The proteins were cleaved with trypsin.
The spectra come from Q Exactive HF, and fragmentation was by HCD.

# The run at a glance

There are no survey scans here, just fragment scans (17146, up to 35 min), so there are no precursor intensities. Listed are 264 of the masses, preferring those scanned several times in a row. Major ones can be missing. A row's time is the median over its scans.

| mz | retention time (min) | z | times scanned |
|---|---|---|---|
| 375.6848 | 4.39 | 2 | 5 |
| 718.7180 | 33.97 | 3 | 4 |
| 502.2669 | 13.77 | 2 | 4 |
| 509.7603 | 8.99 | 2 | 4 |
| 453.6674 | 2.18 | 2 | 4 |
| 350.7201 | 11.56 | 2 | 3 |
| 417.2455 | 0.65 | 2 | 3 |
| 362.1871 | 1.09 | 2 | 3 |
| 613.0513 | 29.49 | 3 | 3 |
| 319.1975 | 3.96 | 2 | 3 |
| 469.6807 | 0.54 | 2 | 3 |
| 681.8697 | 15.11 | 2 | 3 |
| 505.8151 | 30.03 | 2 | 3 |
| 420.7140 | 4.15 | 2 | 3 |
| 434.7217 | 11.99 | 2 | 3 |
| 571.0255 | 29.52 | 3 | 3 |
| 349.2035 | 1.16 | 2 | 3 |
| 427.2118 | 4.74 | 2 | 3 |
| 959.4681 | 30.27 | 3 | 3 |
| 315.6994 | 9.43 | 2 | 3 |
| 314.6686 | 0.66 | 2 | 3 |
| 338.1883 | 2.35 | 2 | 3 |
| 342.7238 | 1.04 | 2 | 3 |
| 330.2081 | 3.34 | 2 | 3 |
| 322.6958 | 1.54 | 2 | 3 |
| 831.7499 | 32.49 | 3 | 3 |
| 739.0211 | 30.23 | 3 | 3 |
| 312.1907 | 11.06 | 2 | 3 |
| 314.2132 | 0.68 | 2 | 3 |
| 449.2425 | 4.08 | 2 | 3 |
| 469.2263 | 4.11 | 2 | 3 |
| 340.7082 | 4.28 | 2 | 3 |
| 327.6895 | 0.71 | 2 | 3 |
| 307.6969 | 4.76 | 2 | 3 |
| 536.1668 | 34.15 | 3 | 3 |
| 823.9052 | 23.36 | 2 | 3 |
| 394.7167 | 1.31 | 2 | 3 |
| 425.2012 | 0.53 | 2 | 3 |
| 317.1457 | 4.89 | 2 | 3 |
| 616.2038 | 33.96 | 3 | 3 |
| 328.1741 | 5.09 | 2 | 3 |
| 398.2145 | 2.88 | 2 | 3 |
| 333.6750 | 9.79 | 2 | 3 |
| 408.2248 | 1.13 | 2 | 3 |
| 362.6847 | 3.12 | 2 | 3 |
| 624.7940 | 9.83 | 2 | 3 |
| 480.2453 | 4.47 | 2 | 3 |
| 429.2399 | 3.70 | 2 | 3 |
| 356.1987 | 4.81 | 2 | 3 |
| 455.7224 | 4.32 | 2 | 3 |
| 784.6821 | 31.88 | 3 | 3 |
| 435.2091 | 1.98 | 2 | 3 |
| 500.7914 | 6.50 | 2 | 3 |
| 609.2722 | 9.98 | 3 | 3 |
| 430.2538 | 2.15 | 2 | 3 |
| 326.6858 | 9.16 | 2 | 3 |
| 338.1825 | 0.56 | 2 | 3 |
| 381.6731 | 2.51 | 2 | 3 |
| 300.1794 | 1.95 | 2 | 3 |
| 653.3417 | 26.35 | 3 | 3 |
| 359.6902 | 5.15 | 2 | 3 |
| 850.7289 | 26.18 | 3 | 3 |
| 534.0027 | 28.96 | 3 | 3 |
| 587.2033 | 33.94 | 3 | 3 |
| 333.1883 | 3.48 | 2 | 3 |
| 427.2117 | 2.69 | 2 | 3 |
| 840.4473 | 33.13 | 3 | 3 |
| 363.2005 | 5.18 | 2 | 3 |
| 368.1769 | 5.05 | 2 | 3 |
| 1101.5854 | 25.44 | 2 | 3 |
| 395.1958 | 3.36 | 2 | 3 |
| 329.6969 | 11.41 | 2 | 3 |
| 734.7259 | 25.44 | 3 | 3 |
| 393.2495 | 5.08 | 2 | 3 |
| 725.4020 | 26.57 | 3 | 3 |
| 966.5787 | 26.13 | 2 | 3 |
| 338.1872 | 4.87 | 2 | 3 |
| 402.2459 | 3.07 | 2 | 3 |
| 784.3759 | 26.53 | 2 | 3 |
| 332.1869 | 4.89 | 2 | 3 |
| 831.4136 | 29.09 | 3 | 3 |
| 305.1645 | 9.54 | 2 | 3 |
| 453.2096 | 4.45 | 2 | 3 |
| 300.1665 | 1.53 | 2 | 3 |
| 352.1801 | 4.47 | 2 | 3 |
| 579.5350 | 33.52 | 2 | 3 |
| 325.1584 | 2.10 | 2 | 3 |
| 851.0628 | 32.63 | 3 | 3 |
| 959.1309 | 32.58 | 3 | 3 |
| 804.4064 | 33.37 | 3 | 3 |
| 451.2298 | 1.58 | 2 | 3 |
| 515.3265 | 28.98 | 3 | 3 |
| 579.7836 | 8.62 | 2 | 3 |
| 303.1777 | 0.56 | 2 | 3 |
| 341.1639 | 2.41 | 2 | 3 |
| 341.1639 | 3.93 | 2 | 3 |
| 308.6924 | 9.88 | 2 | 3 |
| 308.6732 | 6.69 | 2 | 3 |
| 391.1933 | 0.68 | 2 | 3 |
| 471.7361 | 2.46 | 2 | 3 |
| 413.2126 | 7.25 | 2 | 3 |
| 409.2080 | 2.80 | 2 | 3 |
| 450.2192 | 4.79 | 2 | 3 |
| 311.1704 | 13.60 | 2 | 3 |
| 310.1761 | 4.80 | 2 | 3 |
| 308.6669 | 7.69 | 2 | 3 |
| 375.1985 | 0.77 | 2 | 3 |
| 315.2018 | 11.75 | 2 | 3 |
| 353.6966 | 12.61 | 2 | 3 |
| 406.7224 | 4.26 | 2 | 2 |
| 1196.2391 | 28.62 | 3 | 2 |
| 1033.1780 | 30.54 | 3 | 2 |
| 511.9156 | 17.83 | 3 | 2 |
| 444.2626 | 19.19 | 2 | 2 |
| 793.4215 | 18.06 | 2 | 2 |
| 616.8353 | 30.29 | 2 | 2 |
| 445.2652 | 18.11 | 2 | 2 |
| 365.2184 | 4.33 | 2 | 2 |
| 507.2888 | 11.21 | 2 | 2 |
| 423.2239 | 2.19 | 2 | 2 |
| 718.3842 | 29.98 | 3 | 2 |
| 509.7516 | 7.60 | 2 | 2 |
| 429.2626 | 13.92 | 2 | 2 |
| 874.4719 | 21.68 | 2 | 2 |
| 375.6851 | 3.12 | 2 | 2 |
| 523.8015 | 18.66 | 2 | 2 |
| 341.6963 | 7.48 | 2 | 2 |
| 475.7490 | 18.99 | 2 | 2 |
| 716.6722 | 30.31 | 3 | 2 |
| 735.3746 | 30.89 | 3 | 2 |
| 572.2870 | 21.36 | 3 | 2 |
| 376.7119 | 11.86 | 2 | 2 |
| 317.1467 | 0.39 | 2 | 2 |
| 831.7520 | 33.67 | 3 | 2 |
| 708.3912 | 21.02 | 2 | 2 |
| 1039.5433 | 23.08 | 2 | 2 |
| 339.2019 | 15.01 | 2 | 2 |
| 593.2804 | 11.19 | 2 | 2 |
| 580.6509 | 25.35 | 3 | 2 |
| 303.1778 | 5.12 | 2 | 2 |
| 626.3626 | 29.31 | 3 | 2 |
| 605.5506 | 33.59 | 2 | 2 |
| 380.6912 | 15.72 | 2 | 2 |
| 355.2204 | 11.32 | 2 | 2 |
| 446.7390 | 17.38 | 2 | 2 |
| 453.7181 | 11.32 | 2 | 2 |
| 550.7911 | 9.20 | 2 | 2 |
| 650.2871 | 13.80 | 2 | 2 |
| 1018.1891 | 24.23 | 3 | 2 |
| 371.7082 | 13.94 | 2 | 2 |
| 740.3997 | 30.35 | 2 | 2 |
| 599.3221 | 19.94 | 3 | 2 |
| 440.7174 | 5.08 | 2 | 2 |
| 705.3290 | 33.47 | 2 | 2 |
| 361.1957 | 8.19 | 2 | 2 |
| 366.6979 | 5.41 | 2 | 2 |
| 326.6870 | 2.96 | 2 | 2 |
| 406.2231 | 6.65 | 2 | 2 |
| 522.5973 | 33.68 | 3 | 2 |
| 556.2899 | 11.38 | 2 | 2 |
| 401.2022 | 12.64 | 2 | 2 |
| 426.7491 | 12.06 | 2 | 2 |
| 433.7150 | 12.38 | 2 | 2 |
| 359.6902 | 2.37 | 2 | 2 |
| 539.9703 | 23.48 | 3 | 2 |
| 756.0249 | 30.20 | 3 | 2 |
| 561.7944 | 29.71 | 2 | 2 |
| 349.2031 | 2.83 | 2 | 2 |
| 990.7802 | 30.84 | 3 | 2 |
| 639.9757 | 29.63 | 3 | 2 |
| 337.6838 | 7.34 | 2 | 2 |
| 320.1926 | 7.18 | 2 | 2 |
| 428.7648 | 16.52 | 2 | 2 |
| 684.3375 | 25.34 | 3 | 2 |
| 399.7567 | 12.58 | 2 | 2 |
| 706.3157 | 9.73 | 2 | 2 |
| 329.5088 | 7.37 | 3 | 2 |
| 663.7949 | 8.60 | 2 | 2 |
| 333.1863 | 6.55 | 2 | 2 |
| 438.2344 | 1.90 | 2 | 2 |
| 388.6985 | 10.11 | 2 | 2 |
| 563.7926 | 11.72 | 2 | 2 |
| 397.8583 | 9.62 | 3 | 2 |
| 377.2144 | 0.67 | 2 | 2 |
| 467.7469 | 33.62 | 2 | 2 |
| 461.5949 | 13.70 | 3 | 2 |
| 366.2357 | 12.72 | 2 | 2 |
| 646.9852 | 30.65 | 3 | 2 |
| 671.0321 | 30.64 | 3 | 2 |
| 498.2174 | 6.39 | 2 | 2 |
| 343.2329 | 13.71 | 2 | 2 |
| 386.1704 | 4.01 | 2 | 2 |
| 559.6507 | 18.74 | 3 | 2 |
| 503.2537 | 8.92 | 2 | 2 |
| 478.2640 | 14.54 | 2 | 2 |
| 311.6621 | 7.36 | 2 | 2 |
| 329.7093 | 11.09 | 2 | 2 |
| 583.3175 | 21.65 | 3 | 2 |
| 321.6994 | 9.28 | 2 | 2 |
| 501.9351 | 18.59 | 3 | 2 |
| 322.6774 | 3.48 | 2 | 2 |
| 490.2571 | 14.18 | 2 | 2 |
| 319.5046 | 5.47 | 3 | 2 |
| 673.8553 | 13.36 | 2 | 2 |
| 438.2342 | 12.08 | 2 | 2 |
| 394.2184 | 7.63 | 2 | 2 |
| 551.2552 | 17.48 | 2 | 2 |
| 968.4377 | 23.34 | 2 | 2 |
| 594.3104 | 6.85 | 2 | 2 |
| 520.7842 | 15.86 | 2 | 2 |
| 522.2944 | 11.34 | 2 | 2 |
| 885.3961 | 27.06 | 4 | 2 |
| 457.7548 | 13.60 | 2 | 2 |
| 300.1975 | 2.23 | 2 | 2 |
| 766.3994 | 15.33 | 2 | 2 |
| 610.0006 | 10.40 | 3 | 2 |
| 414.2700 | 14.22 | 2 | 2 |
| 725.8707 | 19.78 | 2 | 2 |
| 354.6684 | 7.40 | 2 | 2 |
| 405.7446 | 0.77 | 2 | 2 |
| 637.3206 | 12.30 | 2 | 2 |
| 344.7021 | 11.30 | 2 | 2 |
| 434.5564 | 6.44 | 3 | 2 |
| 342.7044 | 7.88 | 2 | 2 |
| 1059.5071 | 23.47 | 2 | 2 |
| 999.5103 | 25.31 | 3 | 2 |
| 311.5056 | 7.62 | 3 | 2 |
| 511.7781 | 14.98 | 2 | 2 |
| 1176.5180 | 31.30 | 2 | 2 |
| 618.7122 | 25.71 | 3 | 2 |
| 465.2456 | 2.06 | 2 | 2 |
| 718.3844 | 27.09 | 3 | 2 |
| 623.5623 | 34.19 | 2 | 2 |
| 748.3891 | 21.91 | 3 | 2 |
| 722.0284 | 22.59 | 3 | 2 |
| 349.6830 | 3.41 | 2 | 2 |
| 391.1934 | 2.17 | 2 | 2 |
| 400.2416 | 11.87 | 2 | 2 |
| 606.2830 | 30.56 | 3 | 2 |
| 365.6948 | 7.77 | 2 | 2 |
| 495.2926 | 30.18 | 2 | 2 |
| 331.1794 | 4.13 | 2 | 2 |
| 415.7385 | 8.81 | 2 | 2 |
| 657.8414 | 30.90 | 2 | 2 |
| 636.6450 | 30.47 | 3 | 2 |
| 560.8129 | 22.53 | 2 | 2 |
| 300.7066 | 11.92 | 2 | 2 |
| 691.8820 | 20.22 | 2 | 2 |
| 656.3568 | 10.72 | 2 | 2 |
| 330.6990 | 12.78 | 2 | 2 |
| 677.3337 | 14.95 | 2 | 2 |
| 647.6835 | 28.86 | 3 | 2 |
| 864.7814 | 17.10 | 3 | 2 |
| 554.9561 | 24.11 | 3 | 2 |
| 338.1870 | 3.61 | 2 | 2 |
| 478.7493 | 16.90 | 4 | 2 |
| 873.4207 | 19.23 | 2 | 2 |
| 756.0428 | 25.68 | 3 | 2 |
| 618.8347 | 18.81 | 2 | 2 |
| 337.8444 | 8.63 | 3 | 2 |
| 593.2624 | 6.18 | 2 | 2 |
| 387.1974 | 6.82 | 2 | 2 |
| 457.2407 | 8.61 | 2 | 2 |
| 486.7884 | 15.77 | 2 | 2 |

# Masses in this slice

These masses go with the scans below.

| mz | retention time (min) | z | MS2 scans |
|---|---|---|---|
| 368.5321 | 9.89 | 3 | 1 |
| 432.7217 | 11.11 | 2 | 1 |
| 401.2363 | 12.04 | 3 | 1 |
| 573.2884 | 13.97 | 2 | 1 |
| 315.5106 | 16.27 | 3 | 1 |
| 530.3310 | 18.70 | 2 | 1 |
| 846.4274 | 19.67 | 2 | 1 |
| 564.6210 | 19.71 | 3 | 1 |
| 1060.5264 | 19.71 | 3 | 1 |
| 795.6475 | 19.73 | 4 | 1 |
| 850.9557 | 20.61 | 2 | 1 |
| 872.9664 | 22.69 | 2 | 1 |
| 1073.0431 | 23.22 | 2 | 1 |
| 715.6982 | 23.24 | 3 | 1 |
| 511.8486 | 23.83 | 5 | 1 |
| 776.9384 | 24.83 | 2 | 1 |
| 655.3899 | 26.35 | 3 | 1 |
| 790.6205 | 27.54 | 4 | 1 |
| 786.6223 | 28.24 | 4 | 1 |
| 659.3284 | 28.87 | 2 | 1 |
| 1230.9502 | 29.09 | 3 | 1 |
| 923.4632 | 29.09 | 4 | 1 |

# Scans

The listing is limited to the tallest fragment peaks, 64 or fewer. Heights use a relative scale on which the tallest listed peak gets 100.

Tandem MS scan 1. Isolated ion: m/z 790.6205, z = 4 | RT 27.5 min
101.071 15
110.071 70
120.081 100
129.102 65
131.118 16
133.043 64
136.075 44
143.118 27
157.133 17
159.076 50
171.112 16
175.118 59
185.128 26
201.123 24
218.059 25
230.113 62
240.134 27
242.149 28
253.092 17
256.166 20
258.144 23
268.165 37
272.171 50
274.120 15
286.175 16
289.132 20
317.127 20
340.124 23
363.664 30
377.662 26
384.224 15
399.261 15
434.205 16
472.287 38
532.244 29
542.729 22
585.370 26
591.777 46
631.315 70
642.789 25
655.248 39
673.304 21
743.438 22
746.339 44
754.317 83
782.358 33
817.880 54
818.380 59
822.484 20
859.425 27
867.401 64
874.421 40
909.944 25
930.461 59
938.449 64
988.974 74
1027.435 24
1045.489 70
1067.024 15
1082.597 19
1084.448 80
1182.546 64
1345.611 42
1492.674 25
Putative peptide: DSHPM[Oxidation]AVLC[Carbamidomethyl]GVTGALAAFYHDALDVNNER 99%
Matched peaks: imm. F at 120.081, b7 at 754.317, b10 at 1084.448, y18²⁺ at 988.974, y9 at 1045.489, imm. H at 110.071, y5 at 631.315, b8 at 867.401, imm. C(cam) at 133.043, y17²⁺ at 938.449, y10 at 1182.546, int(TGA) at 230.113, y14²⁺ M+1 at 818.380, y1 at 175.118, y8 at 930.461, y14²⁺ at 817.880, int(TG) at 159.076, y10²⁺ at 591.777, y6 at 746.339, imm. Y at 136.075, y11 at 1345.611, y15²⁺ at 874.421, b6 at 655.248, y13²⁺ at 782.358, y4 at 532.244, int(GAL) at 242.149, int(AV-CO) at 143.118, int(GVT-H2O) at 240.134, y7 at 859.425, int(AL) at 185.128, b7²⁺ at 377.662, b12²⁺ at 642.789, y16²⁺ at 909.944, y12 at 1492.674, int(C[Carbamidomethyl]G) at 218.059, b9 at 1027.435, int(VT) at 201.123, b3 at 340.124, int(GVT) at 258.144, b10²⁺ at 542.729, y11²⁺ at 673.304, int(ALA) at 256.166, int(C[Carbamidomethyl]GV) at 317.127, int(HD) at 253.092, int(AL-CO) at 157.133, b8²⁺ at 434.205, int(AV) at 171.112, y20²⁺ at 1067.024, int(LC[Carbamidomethyl]) at 274.120

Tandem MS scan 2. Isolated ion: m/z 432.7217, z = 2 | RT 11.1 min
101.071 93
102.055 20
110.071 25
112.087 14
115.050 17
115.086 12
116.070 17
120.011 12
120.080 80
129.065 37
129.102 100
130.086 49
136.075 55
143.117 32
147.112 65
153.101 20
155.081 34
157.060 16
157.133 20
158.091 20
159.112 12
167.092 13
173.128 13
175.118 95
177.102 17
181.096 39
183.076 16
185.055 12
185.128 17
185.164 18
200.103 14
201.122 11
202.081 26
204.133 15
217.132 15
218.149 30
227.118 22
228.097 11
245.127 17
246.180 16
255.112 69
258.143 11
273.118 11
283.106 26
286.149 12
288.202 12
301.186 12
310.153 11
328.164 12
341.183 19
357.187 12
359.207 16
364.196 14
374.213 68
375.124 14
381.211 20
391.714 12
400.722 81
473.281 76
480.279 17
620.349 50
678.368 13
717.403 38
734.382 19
Putative peptide: M[Oxidation]PFVAQR 99%
Matched peaks: y1 at 175.118, imm. Q at 101.071, p-CH4SO²⁺ at 400.722, imm. F at 120.080, y4 at 473.281, y3 at 374.213, y5 at 620.349, b2-CH4SO at 181.096, y6 at 717.403, y1-NH3 at 158.091, y6²⁺ at 359.207, imm. R-NH3 at 112.087, b3-CH4SO at 328.164, y2-NH3 at 286.149, y3-NH3 at 357.187

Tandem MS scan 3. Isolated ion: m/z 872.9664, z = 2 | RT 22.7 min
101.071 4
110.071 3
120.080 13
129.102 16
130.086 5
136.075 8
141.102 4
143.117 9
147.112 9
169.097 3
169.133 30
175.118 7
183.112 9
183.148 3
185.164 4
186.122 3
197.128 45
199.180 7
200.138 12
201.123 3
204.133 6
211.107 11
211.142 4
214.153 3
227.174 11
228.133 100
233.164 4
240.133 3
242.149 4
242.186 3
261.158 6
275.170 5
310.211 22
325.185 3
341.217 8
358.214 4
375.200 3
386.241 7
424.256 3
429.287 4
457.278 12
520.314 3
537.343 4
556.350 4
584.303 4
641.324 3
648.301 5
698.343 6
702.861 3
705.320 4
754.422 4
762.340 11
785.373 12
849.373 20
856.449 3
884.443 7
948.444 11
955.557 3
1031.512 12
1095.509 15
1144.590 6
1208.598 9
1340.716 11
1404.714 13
Putative peptide: LNIPVIFVSGGPM[Oxidation]EAGK 99%
Matched peaks: b2 at 228.133, int(PV) at 197.128, int(PV-CO) at 169.133, int(IPV) at 310.211, y9 at 849.373, y1-H2O at 129.102, y11 at 1095.509, imm. F at 120.080, y14 at 1404.714, y9-CH4SO at 785.373, a2 at 200.138, y11-CH4SO at 1031.512, int(PVIF) at 457.278, y14-CH4SO at 1340.716, y10 at 948.444, y8 at 762.340, b2-NH3 at 211.107, y12 at 1208.598, y1 at 147.112, b3 at 341.217, y10-CH4SO at 884.443, y2 at 204.133, y8-CH4SO at 698.343, int(IF) at 261.158, y12-CH4SO at 1144.590, y6 at 648.301, y1-NH3 at 130.086, y3 at 275.170, int(IP) at 211.142, b5 at 537.343, y6-CH4SO at 584.303, y7 at 705.320, int(PVIFV) at 556.350, int(IF-CO) at 233.164, y7-CH4SO at 641.324, b5-NH3 at 520.314, int(NIP) at 325.185, y14²⁺ at 702.861, int(IP-CO) at 183.148, y2-H2O at 186.122, int(NIPV) at 424.256

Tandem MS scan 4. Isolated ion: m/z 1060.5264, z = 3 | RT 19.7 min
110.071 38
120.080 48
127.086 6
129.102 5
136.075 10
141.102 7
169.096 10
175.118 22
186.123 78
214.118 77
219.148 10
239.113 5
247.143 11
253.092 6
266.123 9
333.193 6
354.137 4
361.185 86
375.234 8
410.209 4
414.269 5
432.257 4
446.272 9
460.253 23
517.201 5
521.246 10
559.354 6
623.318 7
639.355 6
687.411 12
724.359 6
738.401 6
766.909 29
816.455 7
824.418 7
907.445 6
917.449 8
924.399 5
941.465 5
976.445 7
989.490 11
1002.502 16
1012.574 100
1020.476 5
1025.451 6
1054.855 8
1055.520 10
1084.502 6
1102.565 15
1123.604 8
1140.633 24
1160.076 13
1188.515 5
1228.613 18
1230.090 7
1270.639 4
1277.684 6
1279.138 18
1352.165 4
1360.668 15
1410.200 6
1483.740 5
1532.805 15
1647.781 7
Putative peptide: NVFVYTHDSIGLGEDGPTHQPVEQLASLR 99%
Matched peaks: y9 at 1012.574, b3 at 361.185, a2 at 186.123, b2 at 214.118, imm. F at 120.080, imm. H at 110.071, y14²⁺ at 766.909, y10 at 1140.633, b4 at 460.253, y1 at 175.118, y23²⁺ at 1228.613, y24²⁺ at 1279.138, y19²⁺ at 1002.502, y25²⁺ at 1360.668, y14 at 1532.805, y21²⁺ at 1102.565, y22²⁺ at 1160.076, y6 at 687.411, int(VF) at 247.143, y27³⁺ at 989.490, int(VF-CO) at 219.148, imm. Y at 136.075, int(HQ) at 266.123, y4 at 446.272, y10-NH3 at 1123.604, y17²⁺ at 917.449, y3 at 375.234, p-NH3³⁺ at 1054.855, b8 at 976.445, b15 at 1647.781, y7 at 816.455, b5 at 623.318, y15²⁺ at 824.418, y5 at 559.354, y26²⁺ at 1410.200, y13²⁺ at 738.401, y11 at 1277.684, b20²⁺ at 1084.502, int(HD) at 253.092, b6 at 724.359, y11²⁺ at 639.355, a3 at 333.193, int(YTHD) at 517.201, int(TH) at 239.113, y27²⁺ at 1483.740, b19²⁺ at 1020.476, a4 at 432.257, y25-NH3²⁺ at 1352.165, int(FVY) at 410.209, y24-NH3²⁺ at 1270.639, int(THD) at 354.137

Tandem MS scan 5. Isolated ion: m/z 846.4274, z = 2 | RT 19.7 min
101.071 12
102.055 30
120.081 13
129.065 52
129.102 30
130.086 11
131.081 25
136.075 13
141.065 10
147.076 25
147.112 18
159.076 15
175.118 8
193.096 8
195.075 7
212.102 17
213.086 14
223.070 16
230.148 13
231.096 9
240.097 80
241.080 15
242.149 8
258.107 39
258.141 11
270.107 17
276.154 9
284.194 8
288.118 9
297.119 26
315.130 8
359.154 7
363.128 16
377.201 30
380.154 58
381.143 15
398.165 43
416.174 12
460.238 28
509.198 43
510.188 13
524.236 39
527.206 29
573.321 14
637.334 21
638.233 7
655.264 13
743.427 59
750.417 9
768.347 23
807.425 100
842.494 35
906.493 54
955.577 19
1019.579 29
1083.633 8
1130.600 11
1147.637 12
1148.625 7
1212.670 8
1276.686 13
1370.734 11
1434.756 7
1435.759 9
Putative peptide: EQGTEQLVGLIM[Oxidation]TEK 99%
Matched peaks: y7 at 807.425, b2-H2O at 240.097, y7-CH4SO at 743.427, y8 at 906.493, b4-H2O at 398.165, b2 at 258.107, y4 at 524.236, y8-CH4SO at 842.494, y1-H2O at 129.102, a1 at 102.055, y3 at 377.201, y9 at 1019.579, b5-H2O at 527.206, y4-CH4SO at 460.238, b3-H2O at 297.119, int(GT-CO) at 131.081, b7-H2O at 768.347, y9-CH4SO at 955.577, y1 at 147.112, int(GTE-H2O) at 270.107, b2-NH3 at 241.080, int(GT) at 159.076, int(TE-H2O) at 213.086, y5-CH4SO at 573.321, b6-H2O at 655.264, y11 at 1276.686, y10 at 1147.637, b4 at 416.174, imm. Q at 101.071, y10-NH3 at 1130.600, y1-NH3 at 130.086, y2-H2O at 258.141, int(GT-H2O) at 141.065, y2 at 276.154, int(GTE) at 288.118, y13 M+1 at 1435.759, int(TE) at 231.096, int(GLI) at 284.194, int(QL) at 242.149, y10-CH4SO at 1083.633, b3 at 315.130, int(TEQ) at 359.154, y13 at 1434.756

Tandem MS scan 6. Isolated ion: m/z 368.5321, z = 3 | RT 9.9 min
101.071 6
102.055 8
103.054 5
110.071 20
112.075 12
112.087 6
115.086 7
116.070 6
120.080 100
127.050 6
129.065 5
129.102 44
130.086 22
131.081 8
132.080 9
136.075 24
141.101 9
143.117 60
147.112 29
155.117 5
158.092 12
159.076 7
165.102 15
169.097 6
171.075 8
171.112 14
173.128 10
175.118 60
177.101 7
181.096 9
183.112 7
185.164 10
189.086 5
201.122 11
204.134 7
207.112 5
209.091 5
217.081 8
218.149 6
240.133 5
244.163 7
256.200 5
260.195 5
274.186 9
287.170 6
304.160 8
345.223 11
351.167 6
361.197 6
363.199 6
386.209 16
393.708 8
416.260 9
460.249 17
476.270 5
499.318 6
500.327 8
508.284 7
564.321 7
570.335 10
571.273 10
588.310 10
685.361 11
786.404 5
Putative peptide: no peptide assigned

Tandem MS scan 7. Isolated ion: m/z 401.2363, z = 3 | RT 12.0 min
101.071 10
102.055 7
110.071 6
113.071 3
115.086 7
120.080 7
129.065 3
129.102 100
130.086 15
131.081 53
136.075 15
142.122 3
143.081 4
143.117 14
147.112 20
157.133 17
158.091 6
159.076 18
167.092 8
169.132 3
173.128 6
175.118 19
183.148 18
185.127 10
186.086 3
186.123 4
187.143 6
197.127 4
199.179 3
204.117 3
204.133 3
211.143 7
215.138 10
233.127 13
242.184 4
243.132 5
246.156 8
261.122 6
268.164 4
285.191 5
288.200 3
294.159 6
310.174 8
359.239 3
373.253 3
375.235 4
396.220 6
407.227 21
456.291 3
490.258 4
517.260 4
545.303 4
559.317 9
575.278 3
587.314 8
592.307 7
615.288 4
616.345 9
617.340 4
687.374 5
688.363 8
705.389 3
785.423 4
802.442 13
Putative peptide: SALKPIGQPYK 99%
Matched peaks: y1-H2O at 129.102, a2 at 131.081, y3 at 407.227, y1 at 147.112, b2 at 159.076, imm. Y at 136.075, y1-NH3 at 130.086, y7 at 802.442, imm. Q at 101.071, y2 at 310.174, y6-NH3 at 688.363, y5 at 592.307, int(PIGQ) at 396.220, int(PIG) at 268.164, y6 at 705.389, y5-NH3 at 575.278, y3²⁺ at 204.117

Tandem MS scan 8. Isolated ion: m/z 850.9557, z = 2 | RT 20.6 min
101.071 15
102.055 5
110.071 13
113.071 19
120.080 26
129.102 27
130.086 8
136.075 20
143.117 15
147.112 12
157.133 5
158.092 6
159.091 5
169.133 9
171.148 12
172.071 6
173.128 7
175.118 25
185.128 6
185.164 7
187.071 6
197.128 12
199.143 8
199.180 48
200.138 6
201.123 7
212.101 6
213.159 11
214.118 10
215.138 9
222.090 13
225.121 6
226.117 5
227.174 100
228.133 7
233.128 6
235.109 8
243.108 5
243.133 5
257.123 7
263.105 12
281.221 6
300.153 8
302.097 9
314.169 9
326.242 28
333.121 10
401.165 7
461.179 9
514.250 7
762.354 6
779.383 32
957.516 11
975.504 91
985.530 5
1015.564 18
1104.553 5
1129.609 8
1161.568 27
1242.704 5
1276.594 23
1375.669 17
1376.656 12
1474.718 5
Putative peptide: ILVVDGEPVPYC[Carbamidomethyl]LAR 99%
Matched peaks: b2 at 227.174, y8 at 975.504, a2 at 199.180, y6 at 779.383, b3 at 326.242, y10 at 1161.568, y1 at 175.118, y11 at 1276.594, imm. Y at 136.075, y12 at 1375.669, int(VV-CO) at 171.148, int(PV) at 197.128, int(LV) at 213.159, int(VVD) at 314.169, int(DGE) at 302.097, int(PV-CO) at 169.133, int(VV) at 199.143, int(VDGE) at 401.165, int(LV-CO) at 185.164, y1-NH3 at 158.092, int(GE) at 187.071, y6-NH3 at 762.354, int(LA) at 185.128, imm. E at 102.055, y13 at 1474.718, y9 at 1104.553, int(LA-CO) at 157.133

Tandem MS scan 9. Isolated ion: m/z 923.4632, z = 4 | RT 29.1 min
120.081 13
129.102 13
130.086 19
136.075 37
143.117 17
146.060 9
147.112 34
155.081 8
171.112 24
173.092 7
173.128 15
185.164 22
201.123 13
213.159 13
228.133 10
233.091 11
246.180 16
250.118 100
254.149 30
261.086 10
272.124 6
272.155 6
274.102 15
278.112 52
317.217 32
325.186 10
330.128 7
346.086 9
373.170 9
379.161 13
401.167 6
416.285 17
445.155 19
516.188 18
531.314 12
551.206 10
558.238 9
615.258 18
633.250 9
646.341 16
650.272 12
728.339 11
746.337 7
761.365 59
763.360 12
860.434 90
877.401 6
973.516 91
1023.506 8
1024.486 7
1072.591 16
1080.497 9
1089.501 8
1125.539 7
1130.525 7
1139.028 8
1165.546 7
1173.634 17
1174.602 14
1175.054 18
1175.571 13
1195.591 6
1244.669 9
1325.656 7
Putative peptide: NYTGDVLNFETATELLHDSGVAVATVLVDDDVAVK 99%
Matched peaks: a2 at 250.118, y9 at 973.516, y8 at 860.434, y7 at 761.365, b2 at 278.112, imm. Y at 136.075, y1 at 147.112, y3 at 317.217, int(VA) at 171.112, int(VL-CO) at 185.164, y1-NH3 at 130.086, int(VDDD) at 445.155, y11 at 1173.634, y4 at 416.285, int(VA-CO) at 143.117, y2 at 246.180, y6 at 646.341, y10 at 1072.591, int(TGD) at 274.102, int(TV-CO) at 173.128, int(VL) at 213.159, int(TV) at 201.123, b3 at 379.161, imm. F at 120.081, y1-H2O at 129.102, b6 at 650.272, b7 at 763.360, y5 at 531.314, b5 at 551.206, b2-NH3 at 261.086, int(LN) at 228.133, b6-NH3 at 633.250, int(TGDV) at 373.170, b20-H2O²⁺ at 1080.497, y12 at 1244.669, int(DDD) at 346.086, b20²⁺ at 1089.501, b21²⁺ at 1139.028, int(TA-H2O) at 155.081, int(TA) at 173.092, b7-NH3 at 746.337, int(VDD) at 330.128, b22-H2O²⁺ at 1165.546, b21-NH3²⁺ at 1130.525, int(GDV) at 272.124, b8 at 877.401, int(DDVA) at 401.167

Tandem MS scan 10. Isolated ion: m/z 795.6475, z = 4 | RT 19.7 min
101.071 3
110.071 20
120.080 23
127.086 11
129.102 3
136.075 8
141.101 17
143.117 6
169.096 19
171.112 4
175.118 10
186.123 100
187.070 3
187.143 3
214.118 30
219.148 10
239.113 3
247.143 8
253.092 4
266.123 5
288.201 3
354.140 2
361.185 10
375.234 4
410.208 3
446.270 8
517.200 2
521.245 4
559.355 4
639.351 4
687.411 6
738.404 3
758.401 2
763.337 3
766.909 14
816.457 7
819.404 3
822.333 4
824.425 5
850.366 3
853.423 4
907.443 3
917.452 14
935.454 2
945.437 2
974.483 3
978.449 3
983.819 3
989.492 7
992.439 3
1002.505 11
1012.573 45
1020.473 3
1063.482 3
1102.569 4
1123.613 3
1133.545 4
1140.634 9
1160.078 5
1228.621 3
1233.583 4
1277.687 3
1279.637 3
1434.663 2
The same neutral mass as scan 4, in a different charge state and at about the same time. The peaks in common include scan 4's y13²⁺, y14²⁺, y15²⁺, y17²⁺, y19²⁺, y21²⁺, y22²⁺ and y27³⁺.
Putative peptide: NVFVYTHDSIGLGEDGPTHQPVEQLASLR 99%
Matched peaks: a2 at 186.123, y9 at 1012.573, b2 at 214.118, imm. F at 120.080, imm. H at 110.071, y14²⁺ at 766.909, y17²⁺ at 917.452, y19²⁺ at 1002.505, int(VF-CO) at 219.148, b3 at 361.185, y1 at 175.118, y10 at 1140.634, imm. Y at 136.075, int(VF) at 247.143, y4 at 446.270, y27³⁺ at 989.492, y7 at 816.457, int(IG-CO) at 143.117, y6 at 687.411, y22²⁺ at 1160.078, int(HQ) at 266.123, y15²⁺ at 824.425, b11 at 1233.583, int(HD) at 253.092, y21²⁺ at 1102.569, int(IG) at 171.112, y11²⁺ at 639.351, y5 at 559.355, y3 at 375.234, y23³⁺ at 819.404, int(TH) at 239.113, b19²⁺ at 1020.473, y11 at 1277.687, int(FVY) at 410.208, y10-NH3 at 1123.613, y2 at 288.201, int(GE) at 187.070, b9 at 1063.482, y13²⁺ at 738.404, imm. Q at 101.071, y25³⁺ at 907.443, int(THD) at 354.140, y14-NH3²⁺ at 758.401, int(YTHD) at 517.200

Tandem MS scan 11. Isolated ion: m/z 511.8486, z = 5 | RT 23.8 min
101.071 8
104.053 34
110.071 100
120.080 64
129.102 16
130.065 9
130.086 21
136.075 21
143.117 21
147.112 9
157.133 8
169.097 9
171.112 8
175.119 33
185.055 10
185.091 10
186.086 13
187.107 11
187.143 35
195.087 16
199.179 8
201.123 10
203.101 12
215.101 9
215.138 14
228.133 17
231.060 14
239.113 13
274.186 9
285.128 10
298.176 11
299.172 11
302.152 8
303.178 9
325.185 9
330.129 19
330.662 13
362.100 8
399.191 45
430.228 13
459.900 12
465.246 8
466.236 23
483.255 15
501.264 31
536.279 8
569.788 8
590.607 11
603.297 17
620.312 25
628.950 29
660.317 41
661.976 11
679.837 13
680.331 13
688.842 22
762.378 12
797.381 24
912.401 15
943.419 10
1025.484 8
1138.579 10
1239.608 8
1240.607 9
Putative peptide: TTLNAAVDDMFHTLIDHGHYQR 99%
Matched peaks: imm. H at 110.071, imm. F at 120.080, y6²⁺ at 399.191, y5 at 660.317, int(TL-CO) at 187.143, imm. M at 104.053, y1 at 175.119, b5 at 501.264, y15³⁺ at 628.950, y10²⁺ at 620.312, y6 at 797.381, y3 at 466.236, y11²⁺ at 688.842, imm. Y at 136.075, int(AV-CO) at 143.117, int(VDD) at 330.129, int(LN) at 228.133, y4 at 603.297, int(HG) at 195.087, b5-H2O at 483.255, y7 at 912.401, int(DD) at 231.060, int(TL) at 215.138, y11-NH3²⁺ at 680.331, b4 at 430.228, y5²⁺ at 330.662, y11-H2O²⁺ at 679.837, int(NA) at 186.086, int(HT) at 239.113, y12²⁺ at 762.378, b2 at 203.101, b3-H2O at 298.176, y16³⁺ at 661.976, y14³⁺ at 590.607, int(VD-CO) at 187.107, int(LNA) at 299.172, y9 at 1138.579, b2-H2O at 185.091, y2 at 303.178, int(VD) at 215.101, y10 M+1 at 1240.607, y10 at 1239.608, imm. Q at 101.071, int(AV) at 171.112, int(DDM) at 362.100, y4²⁺ at 302.152, y8 at 1025.484, y9²⁺ at 569.788

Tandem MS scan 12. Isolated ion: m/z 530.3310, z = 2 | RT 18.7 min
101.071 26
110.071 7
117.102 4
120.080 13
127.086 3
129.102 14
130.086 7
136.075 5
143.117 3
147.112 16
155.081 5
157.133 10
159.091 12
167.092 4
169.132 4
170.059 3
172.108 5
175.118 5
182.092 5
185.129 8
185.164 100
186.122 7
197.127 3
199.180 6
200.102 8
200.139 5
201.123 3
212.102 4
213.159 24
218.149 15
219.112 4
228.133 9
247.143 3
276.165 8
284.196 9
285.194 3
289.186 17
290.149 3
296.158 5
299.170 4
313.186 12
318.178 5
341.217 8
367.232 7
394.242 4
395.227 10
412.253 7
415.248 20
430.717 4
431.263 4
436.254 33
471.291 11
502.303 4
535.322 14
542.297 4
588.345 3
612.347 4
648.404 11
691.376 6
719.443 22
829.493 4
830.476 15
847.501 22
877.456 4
Putative peptide: LVQALVFAAK 99%
Matched peaks: a2 at 185.164, y4 at 436.254, imm. Q at 101.071, b2 at 213.159, y7 at 719.443, y8 at 847.501, y3 at 289.186, y1 at 147.112, y2 at 218.149, y8-NH3 at 830.476, y5 at 535.322, y1-H2O at 129.102, imm. F at 120.080, int(QAL) at 313.186, y6 at 648.404, int(AL-CO) at 157.133, b4-NH3 at 395.227, int(VQ) at 228.133, int(ALV) at 284.196, int(QA) at 200.102, int(AL) at 185.129, b3 at 341.217, y1-NH3 at 130.086, b4 at 412.253, int(QA-CO) at 172.108, int(VFA) at 318.178, y2-H2O at 200.139, b4-H2O at 394.242, int(FA) at 219.112, int(VQA) at 299.170, int(ALVF) at 431.263, int(VF) at 247.143, int(FAA) at 290.149, y2-NH3 at 201.123

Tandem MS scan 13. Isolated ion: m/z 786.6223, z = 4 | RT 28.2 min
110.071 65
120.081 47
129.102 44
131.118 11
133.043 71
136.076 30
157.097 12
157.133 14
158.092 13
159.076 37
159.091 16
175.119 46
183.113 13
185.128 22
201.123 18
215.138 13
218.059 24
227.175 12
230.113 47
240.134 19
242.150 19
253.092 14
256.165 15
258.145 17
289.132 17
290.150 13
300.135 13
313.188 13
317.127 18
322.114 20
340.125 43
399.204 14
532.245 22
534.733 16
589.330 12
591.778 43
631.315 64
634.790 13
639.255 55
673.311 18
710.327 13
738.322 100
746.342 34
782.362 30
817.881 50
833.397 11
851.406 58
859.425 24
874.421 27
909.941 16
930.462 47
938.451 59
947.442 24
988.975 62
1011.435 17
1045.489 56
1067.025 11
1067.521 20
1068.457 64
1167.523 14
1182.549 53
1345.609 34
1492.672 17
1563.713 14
Against scan 1, the neutral mass is about 15.99 Da lighter. Shared peaks include scan 1's y12, y13²⁺, y14²⁺, y15²⁺, y16²⁺, y17²⁺, y18²⁺ and y20²⁺. Moved by the same mass: scan 1's b6 to 639.255, b7 to 738.322, b8 to 851.406, b9 to 1011.435, b10 to 1068.457.
Putative peptide: DSHPMAVLC[Carbamidomethyl]GVTGALAAFYHDALDVNNER 99%
Matched peaks: b7 at 738.322, imm. C(cam) at 133.043, imm. H at 110.071, b10 at 1068.457, y5 at 631.315, y18²⁺ at 988.975, y17²⁺ at 938.451, b8 at 851.406, y9 at 1045.489, b6 at 639.255, y10 at 1182.549, y14²⁺ at 817.881, y8 at 930.462, imm. F at 120.081, int(TGA) at 230.113, y1 at 175.119, int(GV-CO) at 129.102, y10²⁺ at 591.778, b3 at 340.125, int(TG) at 159.076, y6 at 746.342, y11 at 1345.609, y13²⁺ at 782.362, imm. Y at 136.076, y15²⁺ at 874.421, int(C[Carbamidomethyl]G) at 218.059, y7 at 859.425, b27³⁺ at 947.442, y4 at 532.245, int(AL) at 185.128, b3-H2O at 322.114, y20²⁺ M+1 at 1067.521, int(GAL) at 242.150, int(GVT-H2O) at 240.134, y11²⁺ at 673.311, int(VT) at 201.123, int(C[Carbamidomethyl]GV) at 317.127, b9 at 1011.435, int(GVT) at 258.145, y12 at 1492.672, y16²⁺ at 909.941, b10²⁺ at 534.733, int(ALA) at 256.165, b11 at 1167.523, int(HD) at 253.092, y13 at 1563.713, int(AL-CO) at 157.133, int(PMAV) at 399.204, y1-NH3 at 158.092, int(VT-H2O) at 183.113, b12²⁺ at 634.790, int(PMA) at 300.135, int(GALA) at 313.188, a7 at 710.327, int(AAF) at 290.150, int(GV) at 157.097, b8-H2O at 833.397, y20²⁺ at 1067.025

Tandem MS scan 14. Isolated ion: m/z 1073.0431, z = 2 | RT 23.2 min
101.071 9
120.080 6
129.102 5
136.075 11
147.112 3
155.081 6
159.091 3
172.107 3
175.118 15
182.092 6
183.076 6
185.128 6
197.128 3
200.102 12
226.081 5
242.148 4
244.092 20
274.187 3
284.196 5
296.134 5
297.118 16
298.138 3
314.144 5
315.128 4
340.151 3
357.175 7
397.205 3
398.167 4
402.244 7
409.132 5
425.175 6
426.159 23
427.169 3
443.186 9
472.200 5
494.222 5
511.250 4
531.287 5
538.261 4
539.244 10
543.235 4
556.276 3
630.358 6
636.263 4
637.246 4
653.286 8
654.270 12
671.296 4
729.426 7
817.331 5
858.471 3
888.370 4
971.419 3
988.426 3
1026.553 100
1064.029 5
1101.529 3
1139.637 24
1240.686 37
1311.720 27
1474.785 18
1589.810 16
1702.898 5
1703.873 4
Putative peptide: QANELDYATLPAEVVEQVR 99%
Matched peaks: y9 at 1026.553, y11 at 1240.686, y12 at 1311.720, y10 at 1139.637, b4-NH3 at 426.159, int(NE) at 244.092, y13 at 1474.785, y14 at 1589.810, b3-NH3 at 297.118, y1 at 175.118, b6-NH3 at 654.270, b2 at 200.102, imm. Y at 136.075, b5-NH3 at 539.244, a1 at 101.071, b4 at 443.186, b6-H2O at 653.286, y6 at 729.426, y3 at 402.244, int(NEL) at 357.175, y5 at 630.358, b2-NH3 at 183.076, b2-H2O at 182.092, b4-H2O at 425.175, p-H2O²⁺ at 1064.029, b3-H2O at 296.134, int(NE-H2O) at 226.081, int(NELD) at 472.200, b7-NH3 at 817.331, y15 at 1702.898, y4 at 531.287, b3 at 314.144, b6 at 671.296, int(ANE) at 315.128, b8-NH3 at 888.370, b5-H2O at 538.261, a2 at 172.107, y2 at 274.187, b5 at 556.276, y7 at 858.471, b9-H2O at 988.426, int(PAE) at 298.138, int(PAEV) at 397.205

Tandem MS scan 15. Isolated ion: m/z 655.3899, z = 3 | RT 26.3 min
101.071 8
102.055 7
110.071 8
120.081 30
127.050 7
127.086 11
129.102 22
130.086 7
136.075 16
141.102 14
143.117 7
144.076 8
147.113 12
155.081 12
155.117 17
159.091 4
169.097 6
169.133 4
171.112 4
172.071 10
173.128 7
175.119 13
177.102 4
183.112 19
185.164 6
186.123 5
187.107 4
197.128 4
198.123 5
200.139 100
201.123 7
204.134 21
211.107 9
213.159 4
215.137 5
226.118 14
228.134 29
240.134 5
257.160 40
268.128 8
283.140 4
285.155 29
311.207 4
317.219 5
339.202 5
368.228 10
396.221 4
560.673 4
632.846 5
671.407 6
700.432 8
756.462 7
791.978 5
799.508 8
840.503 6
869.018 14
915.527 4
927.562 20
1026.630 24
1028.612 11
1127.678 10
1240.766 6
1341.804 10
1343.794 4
Putative peptide: NIGPAGLTLVIVRDDLLGK 99%
Matched peaks: a2 at 200.139, a3 at 257.160, b2 at 228.134, b3 at 285.155, y1-H2O at 129.102, y2 at 204.134, int(GPA) at 226.118, int(PA-CO) at 141.102, y17²⁺ at 869.018, y1 at 147.113, int(GP) at 155.081, y9 at 1028.612, int(GP-CO) at 127.086, y12 at 1341.804, y10 at 1127.678, b2-NH3 at 211.107, b3-NH3 at 268.128, int(IG-CO) at 143.117, y1-NH3 at 130.086, y14²⁺ at 756.462, y12²⁺ at 671.407, int(PA) at 169.097, y11 at 1240.766, y16²⁺ at 840.503, int(LV-CO) at 185.164, y15²⁺ at 791.978, int(IGPA) at 339.202, y2-H2O at 186.123, int(LT) at 215.137, y3 at 317.219, y8 at 915.527, y16³⁺ at 560.673, int(IG) at 171.112, y2-NH3 at 187.107, int(LV) at 213.159, int(LT-H2O) at 197.128, int(GPAG) at 283.140

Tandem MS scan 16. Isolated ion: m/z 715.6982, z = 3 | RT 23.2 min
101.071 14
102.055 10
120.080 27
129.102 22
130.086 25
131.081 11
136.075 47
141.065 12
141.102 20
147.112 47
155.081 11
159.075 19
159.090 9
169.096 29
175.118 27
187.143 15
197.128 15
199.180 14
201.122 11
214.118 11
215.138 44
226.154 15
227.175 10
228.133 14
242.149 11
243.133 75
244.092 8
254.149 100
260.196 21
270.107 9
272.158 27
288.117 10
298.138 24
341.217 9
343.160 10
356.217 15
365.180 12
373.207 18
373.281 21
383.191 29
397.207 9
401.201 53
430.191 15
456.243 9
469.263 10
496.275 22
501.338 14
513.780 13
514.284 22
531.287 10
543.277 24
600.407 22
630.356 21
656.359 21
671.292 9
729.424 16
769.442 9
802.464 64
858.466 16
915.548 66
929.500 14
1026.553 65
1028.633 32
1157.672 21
The same neutral mass as scan 14, in a different charge state and at about the same time. Recurring here: that scan's b6, y1, y4, y5, y6, y7 and y9.
Putative peptide: QANELDYATLPAEVVEQVR 99%
Matched peaks: y9 at 1026.553, imm. Y at 136.075, y1 at 175.118, int(PAE) at 298.138, int(PAEVV) at 496.275, y5 at 630.356, y12²⁺ at 656.359, y7 at 858.466, y6 at 729.424, a1 at 101.071, y8 at 929.500, y9²⁺ at 513.780, y4 at 531.287, imm. E at 102.055, b6 at 671.292, int(PAEV) at 397.207, y8-H2O²⁺ at 456.243
Another precursor seems to contribute: GTIEILSDVQLIK [z=2] - y1 at 147.112, b2 at 159.075, y2 at 260.196, b3 at 272.158, y3 at 373.281, b4 at 401.201, y4 at 501.338, b5 at 514.284, y5 at 600.407, y7 at 802.464, y8 at 915.548, y9 at 1028.633, y10 at 1157.672

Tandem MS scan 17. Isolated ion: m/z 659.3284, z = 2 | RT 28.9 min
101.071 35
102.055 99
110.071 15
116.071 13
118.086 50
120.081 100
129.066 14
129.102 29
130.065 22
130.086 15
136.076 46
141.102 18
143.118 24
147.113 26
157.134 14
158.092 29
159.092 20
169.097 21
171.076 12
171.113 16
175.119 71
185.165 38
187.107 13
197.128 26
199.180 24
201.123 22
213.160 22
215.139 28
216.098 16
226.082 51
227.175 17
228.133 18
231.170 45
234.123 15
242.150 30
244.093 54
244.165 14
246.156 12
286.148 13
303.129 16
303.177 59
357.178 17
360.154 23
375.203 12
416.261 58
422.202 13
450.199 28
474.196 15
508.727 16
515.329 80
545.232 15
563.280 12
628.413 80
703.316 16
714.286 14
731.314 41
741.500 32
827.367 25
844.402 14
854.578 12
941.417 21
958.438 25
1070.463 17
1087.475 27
Putative peptide: APFDNWLNELV 99%
Matched peaks: imm. F at 120.081, imm. E at 102.055, y1 at 118.086, y2 at 231.170, b6 at 731.314, b9 at 1087.475, b8 at 958.438, b7-NH3 at 827.367, int(PFD) at 360.154, y2-H2O at 213.160, b8-NH3 at 941.417, b2 at 169.097, imm. W at 159.092, a2 at 141.102, b9-NH3 at 1070.463, int(LNE) at 357.178, a6 at 703.316, int(PFDN) at 474.196, b5 at 545.232, b6-NH3 at 714.286, b7 at 844.402

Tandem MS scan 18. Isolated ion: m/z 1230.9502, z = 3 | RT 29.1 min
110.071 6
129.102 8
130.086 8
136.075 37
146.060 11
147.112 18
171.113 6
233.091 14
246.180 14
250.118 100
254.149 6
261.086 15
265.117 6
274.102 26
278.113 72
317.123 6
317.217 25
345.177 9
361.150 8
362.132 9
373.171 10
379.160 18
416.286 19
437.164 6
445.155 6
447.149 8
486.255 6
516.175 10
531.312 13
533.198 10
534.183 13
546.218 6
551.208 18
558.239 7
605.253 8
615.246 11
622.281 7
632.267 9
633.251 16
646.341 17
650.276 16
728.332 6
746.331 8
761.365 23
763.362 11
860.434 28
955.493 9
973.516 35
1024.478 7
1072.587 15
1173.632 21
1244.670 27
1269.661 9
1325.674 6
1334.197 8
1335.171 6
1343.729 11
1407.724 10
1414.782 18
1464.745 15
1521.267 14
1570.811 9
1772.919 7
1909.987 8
Same neutral mass as scan 9, in a different charge state and at about the same time. Recurring here: scan 9's y5, y6, y7, y8, y9, y10, y11 and y12.
Putative peptide: NYTGDVLNFETATELLHDSGVAVATVLVDDDVAVK 99%
Matched peaks: a2 at 250.118, b2 at 278.113, imm. Y at 136.075, y9 at 973.516, y8 at 860.434, y12 at 1244.670, int(TGD) at 274.102, y3 at 317.217, y7 at 761.365, y11 at 1173.632, y4 at 416.286, b3 at 379.160, y1 at 147.112, y14 at 1414.782, b5 at 551.208, y6 at 646.341, b6 at 650.276, b6-NH3 at 633.251, y28²⁺ at 1464.745, b2-NH3 at 261.086, y10 at 1072.587, y2 at 246.180, y5 at 531.312, b5-NH3 at 534.183, y13 at 1343.729, b7 at 763.362, int(TGDV) at 373.171, y27²⁺ at 1407.724, b5-H2O at 533.198, y19²⁺ at 955.493, y25²⁺ at 1269.661, b6-H2O at 632.267, b3-NH3 at 362.132, y30²⁺ at 1570.811, b7-NH3 at 746.331, y1-NH3 at 130.086, y19 at 1909.987, y26²⁺ at 1334.197, y1-H2O at 129.102, b3-H2O at 361.150, y18 at 1772.919, a6 at 622.281, b9 at 1024.478, int(YTGD) at 437.164, imm. H at 110.071, int(VA) at 171.113, int(VDDD) at 445.155, y26-NH3²⁺ at 1325.674, int(YT) at 265.117

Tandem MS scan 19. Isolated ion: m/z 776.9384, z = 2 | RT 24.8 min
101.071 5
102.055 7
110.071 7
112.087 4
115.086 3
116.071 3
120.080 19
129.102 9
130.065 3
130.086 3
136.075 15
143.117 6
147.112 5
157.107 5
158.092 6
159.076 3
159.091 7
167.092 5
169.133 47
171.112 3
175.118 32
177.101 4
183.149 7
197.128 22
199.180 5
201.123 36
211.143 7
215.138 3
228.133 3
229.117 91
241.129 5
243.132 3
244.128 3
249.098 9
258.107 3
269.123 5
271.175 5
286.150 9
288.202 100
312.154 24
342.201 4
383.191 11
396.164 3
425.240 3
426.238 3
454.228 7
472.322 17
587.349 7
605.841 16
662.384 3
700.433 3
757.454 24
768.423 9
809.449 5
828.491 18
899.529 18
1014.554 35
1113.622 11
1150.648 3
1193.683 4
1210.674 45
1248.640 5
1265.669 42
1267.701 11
Putative peptide: VEIPVDAAGIDALLR picked at isotope +1 90%
Matched peaks: y2 at 288.202, b2 at 229.117, int(PV-CO) at 169.133, y12 at 1210.674, a2 at 201.123, y10 at 1014.554, y1 at 175.118, y7 at 757.454, int(PVD) at 312.154, int(PV) at 197.128, y8 at 828.491, y9 at 899.529, y4 at 472.322, y12²⁺ at 605.841, int(PVDA) at 383.191, y11 at 1113.622, imm. E at 102.055, int(IP) at 211.143, int(IP-CO) at 183.149, int(PVDAA) at 454.228, y5 at 587.349, y1-NH3 at 158.092, int(GI-CO) at 143.117, y1-H2O at 157.107, y2-NH3 at 271.175, b3 at 342.201, imm. R-NH3 at 112.087, int(EI-CO) at 215.138, y13²⁺ at 662.384, y6 at 700.433, int(IPVD) at 425.240, int(GI) at 171.112, int(DAA) at 258.107, int(EI) at 243.132

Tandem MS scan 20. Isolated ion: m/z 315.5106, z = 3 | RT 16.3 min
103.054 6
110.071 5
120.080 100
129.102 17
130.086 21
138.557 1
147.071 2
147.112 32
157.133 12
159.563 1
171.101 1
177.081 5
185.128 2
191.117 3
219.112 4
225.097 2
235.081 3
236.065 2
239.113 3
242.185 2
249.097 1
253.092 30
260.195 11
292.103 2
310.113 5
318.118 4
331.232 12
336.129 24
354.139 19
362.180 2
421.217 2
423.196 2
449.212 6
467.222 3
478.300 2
Putative peptide: DHTLFALK 99%
Matched peaks: imm. F at 120.080, y1 at 147.112, b2 at 253.092, b3-H2O at 336.129, y1-NH3 at 130.086, b3 at 354.139, y1-H2O at 129.102, int(AL-CO) at 157.133, y3 at 331.232, y2 at 260.195, b4-H2O at 449.212, imm. H at 110.071, int(FA) at 219.112, int(FA-CO) at 191.117, b4 at 467.222, b2-H2O at 235.081, int(HT) at 239.113, int(AL) at 185.128, a2 at 225.097, y4 at 478.300, y2-H2O at 242.185

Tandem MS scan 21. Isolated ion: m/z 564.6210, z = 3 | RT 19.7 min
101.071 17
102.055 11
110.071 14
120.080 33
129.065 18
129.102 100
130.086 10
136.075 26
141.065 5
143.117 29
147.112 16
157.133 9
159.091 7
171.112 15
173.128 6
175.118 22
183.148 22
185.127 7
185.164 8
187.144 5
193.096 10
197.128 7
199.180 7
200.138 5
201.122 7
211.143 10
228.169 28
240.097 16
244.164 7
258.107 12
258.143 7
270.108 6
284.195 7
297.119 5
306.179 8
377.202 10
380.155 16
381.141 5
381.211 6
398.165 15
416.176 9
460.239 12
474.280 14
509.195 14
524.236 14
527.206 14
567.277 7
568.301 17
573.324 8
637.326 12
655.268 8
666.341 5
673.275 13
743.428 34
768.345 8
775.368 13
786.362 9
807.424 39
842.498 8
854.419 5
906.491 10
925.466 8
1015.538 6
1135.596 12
The same neutral mass as scan 5, in a different charge state and at about the same time. Shared peaks include scan 5's b2, b4, y1, y3, y4, y7 and y8.
Putative peptide: EQGTEQLVGLIM[Oxidation]TEK 99%
Matched peaks: y1-H2O at 129.102, y7 at 807.424, y7-CH4SO at 743.428, imm. Q at 101.071, y1 at 147.112, b2-H2O at 240.097, b4-H2O at 398.165, y4 at 524.236, b5-H2O at 527.206, b6 at 673.275, b2 at 258.107, y4-CH4SO at 460.239, a1 at 102.055, y8 at 906.491, y1-NH3 at 130.086, y3 at 377.202, b4 at 416.176, b7 at 786.362, y5-CH4SO at 573.324, b7-H2O at 768.345, y8-CH4SO at 842.498, b6-H2O at 655.268, int(GLI) at 284.195, y2-H2O at 258.143, b3-H2O at 297.119

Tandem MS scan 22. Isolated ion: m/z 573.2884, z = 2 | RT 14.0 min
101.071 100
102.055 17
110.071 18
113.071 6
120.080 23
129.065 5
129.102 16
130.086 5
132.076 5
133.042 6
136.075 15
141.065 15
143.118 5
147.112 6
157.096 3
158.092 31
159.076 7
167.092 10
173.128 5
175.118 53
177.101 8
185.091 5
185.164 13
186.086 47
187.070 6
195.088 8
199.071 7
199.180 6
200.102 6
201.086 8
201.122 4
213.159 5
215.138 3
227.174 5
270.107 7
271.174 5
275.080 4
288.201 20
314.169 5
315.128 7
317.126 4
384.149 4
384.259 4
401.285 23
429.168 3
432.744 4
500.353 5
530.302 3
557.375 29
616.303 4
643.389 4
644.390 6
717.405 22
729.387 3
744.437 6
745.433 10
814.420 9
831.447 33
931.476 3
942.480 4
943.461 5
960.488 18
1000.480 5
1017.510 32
Putative peptide: [Carbamidomethyl]-AGENC[Carbamidomethyl]GVLLR 85%; else another sequence or form 15%
Matched peaks: a1 at 101.071, y1 at 175.118, b2 at 186.086, y7 at 831.447, y9 at 1017.510, a2 at 158.092, y5 at 557.375, y3 at 401.285, y6 at 717.405, y2 at 288.201, y8 at 960.488, imm. E at 102.055, int(GV-CO) at 129.102, int(VL-CO) at 185.164, y7-NH3 at 814.420, b3 at 315.128, int(GE-CO) at 159.076, imm. C(cam) at 133.042, int(GE) at 187.070, int(LL-CO) at 199.180, b1 at 129.065, y8-NH3 at 943.461, y4 at 500.353, y2-NH3 at 271.174, y9-NH3 at 1000.480, int(VL) at 213.159, int(LL) at 227.174, int(NC[Carbamidomethyl]) at 275.080, int(C[Carbamidomethyl]GV) at 317.126, y3-NH3 at 384.259, y8-H2O at 942.480, b4 at 429.168, int(GV) at 157.096

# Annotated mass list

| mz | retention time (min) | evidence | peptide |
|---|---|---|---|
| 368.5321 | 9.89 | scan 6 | unknown |
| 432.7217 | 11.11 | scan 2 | M[Oxidation]PFVAQR |
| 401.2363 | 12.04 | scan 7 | SALKPIGQPYK |
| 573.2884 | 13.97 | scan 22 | [Carbamidomethyl]-AGENC[Carbamidomethyl]GVLLR |
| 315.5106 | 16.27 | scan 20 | DHTLFALK |
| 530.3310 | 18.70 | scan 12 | LVQALVFAAK |
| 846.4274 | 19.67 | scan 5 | EQGTEQLVGLIM[Oxidation]TEK |
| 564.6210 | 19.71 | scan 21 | EQGTEQLVGLIM[Oxidation]TEK |
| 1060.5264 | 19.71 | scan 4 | NVFVYTHDSIGLGEDGPTHQPVEQLASLR |
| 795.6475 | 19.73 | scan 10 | NVFVYTHDSIGLGEDGPTHQPVEQLASLR |
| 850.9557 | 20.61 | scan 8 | ILVVDGEPVPYC[Carbamidomethyl]LAR |
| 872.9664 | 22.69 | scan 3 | LNIPVIFVSGGPM[Oxidation]EAGK |
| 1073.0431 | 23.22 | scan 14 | QANELDYATLPAEVVEQVR |
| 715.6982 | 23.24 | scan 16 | QANELDYATLPAEVVEQVR |
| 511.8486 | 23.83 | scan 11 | TTLNAAVDDMFHTLIDHGHYQR |
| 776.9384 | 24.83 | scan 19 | VEIPVDAAGIDALLR picked at isotope +1 |
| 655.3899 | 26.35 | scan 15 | NIGPAGLTLVIVRDDLLGK |
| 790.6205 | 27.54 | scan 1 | DSHPM[Oxidation]AVLC[Carbamidomethyl]GVTGALAAFYHDALDVNNER |
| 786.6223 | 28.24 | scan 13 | DSHPMAVLC[Carbamidomethyl]GVTGALAAFYHDALDVNNER |
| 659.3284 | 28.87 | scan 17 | APFDNWLNELV |
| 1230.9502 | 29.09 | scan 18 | NYTGDVLNFETATELLHDSGVAVATVLVDDDVAVK |
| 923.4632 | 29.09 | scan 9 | NYTGDVLNFETATELLHDSGVAVATVLVDDDVAVK |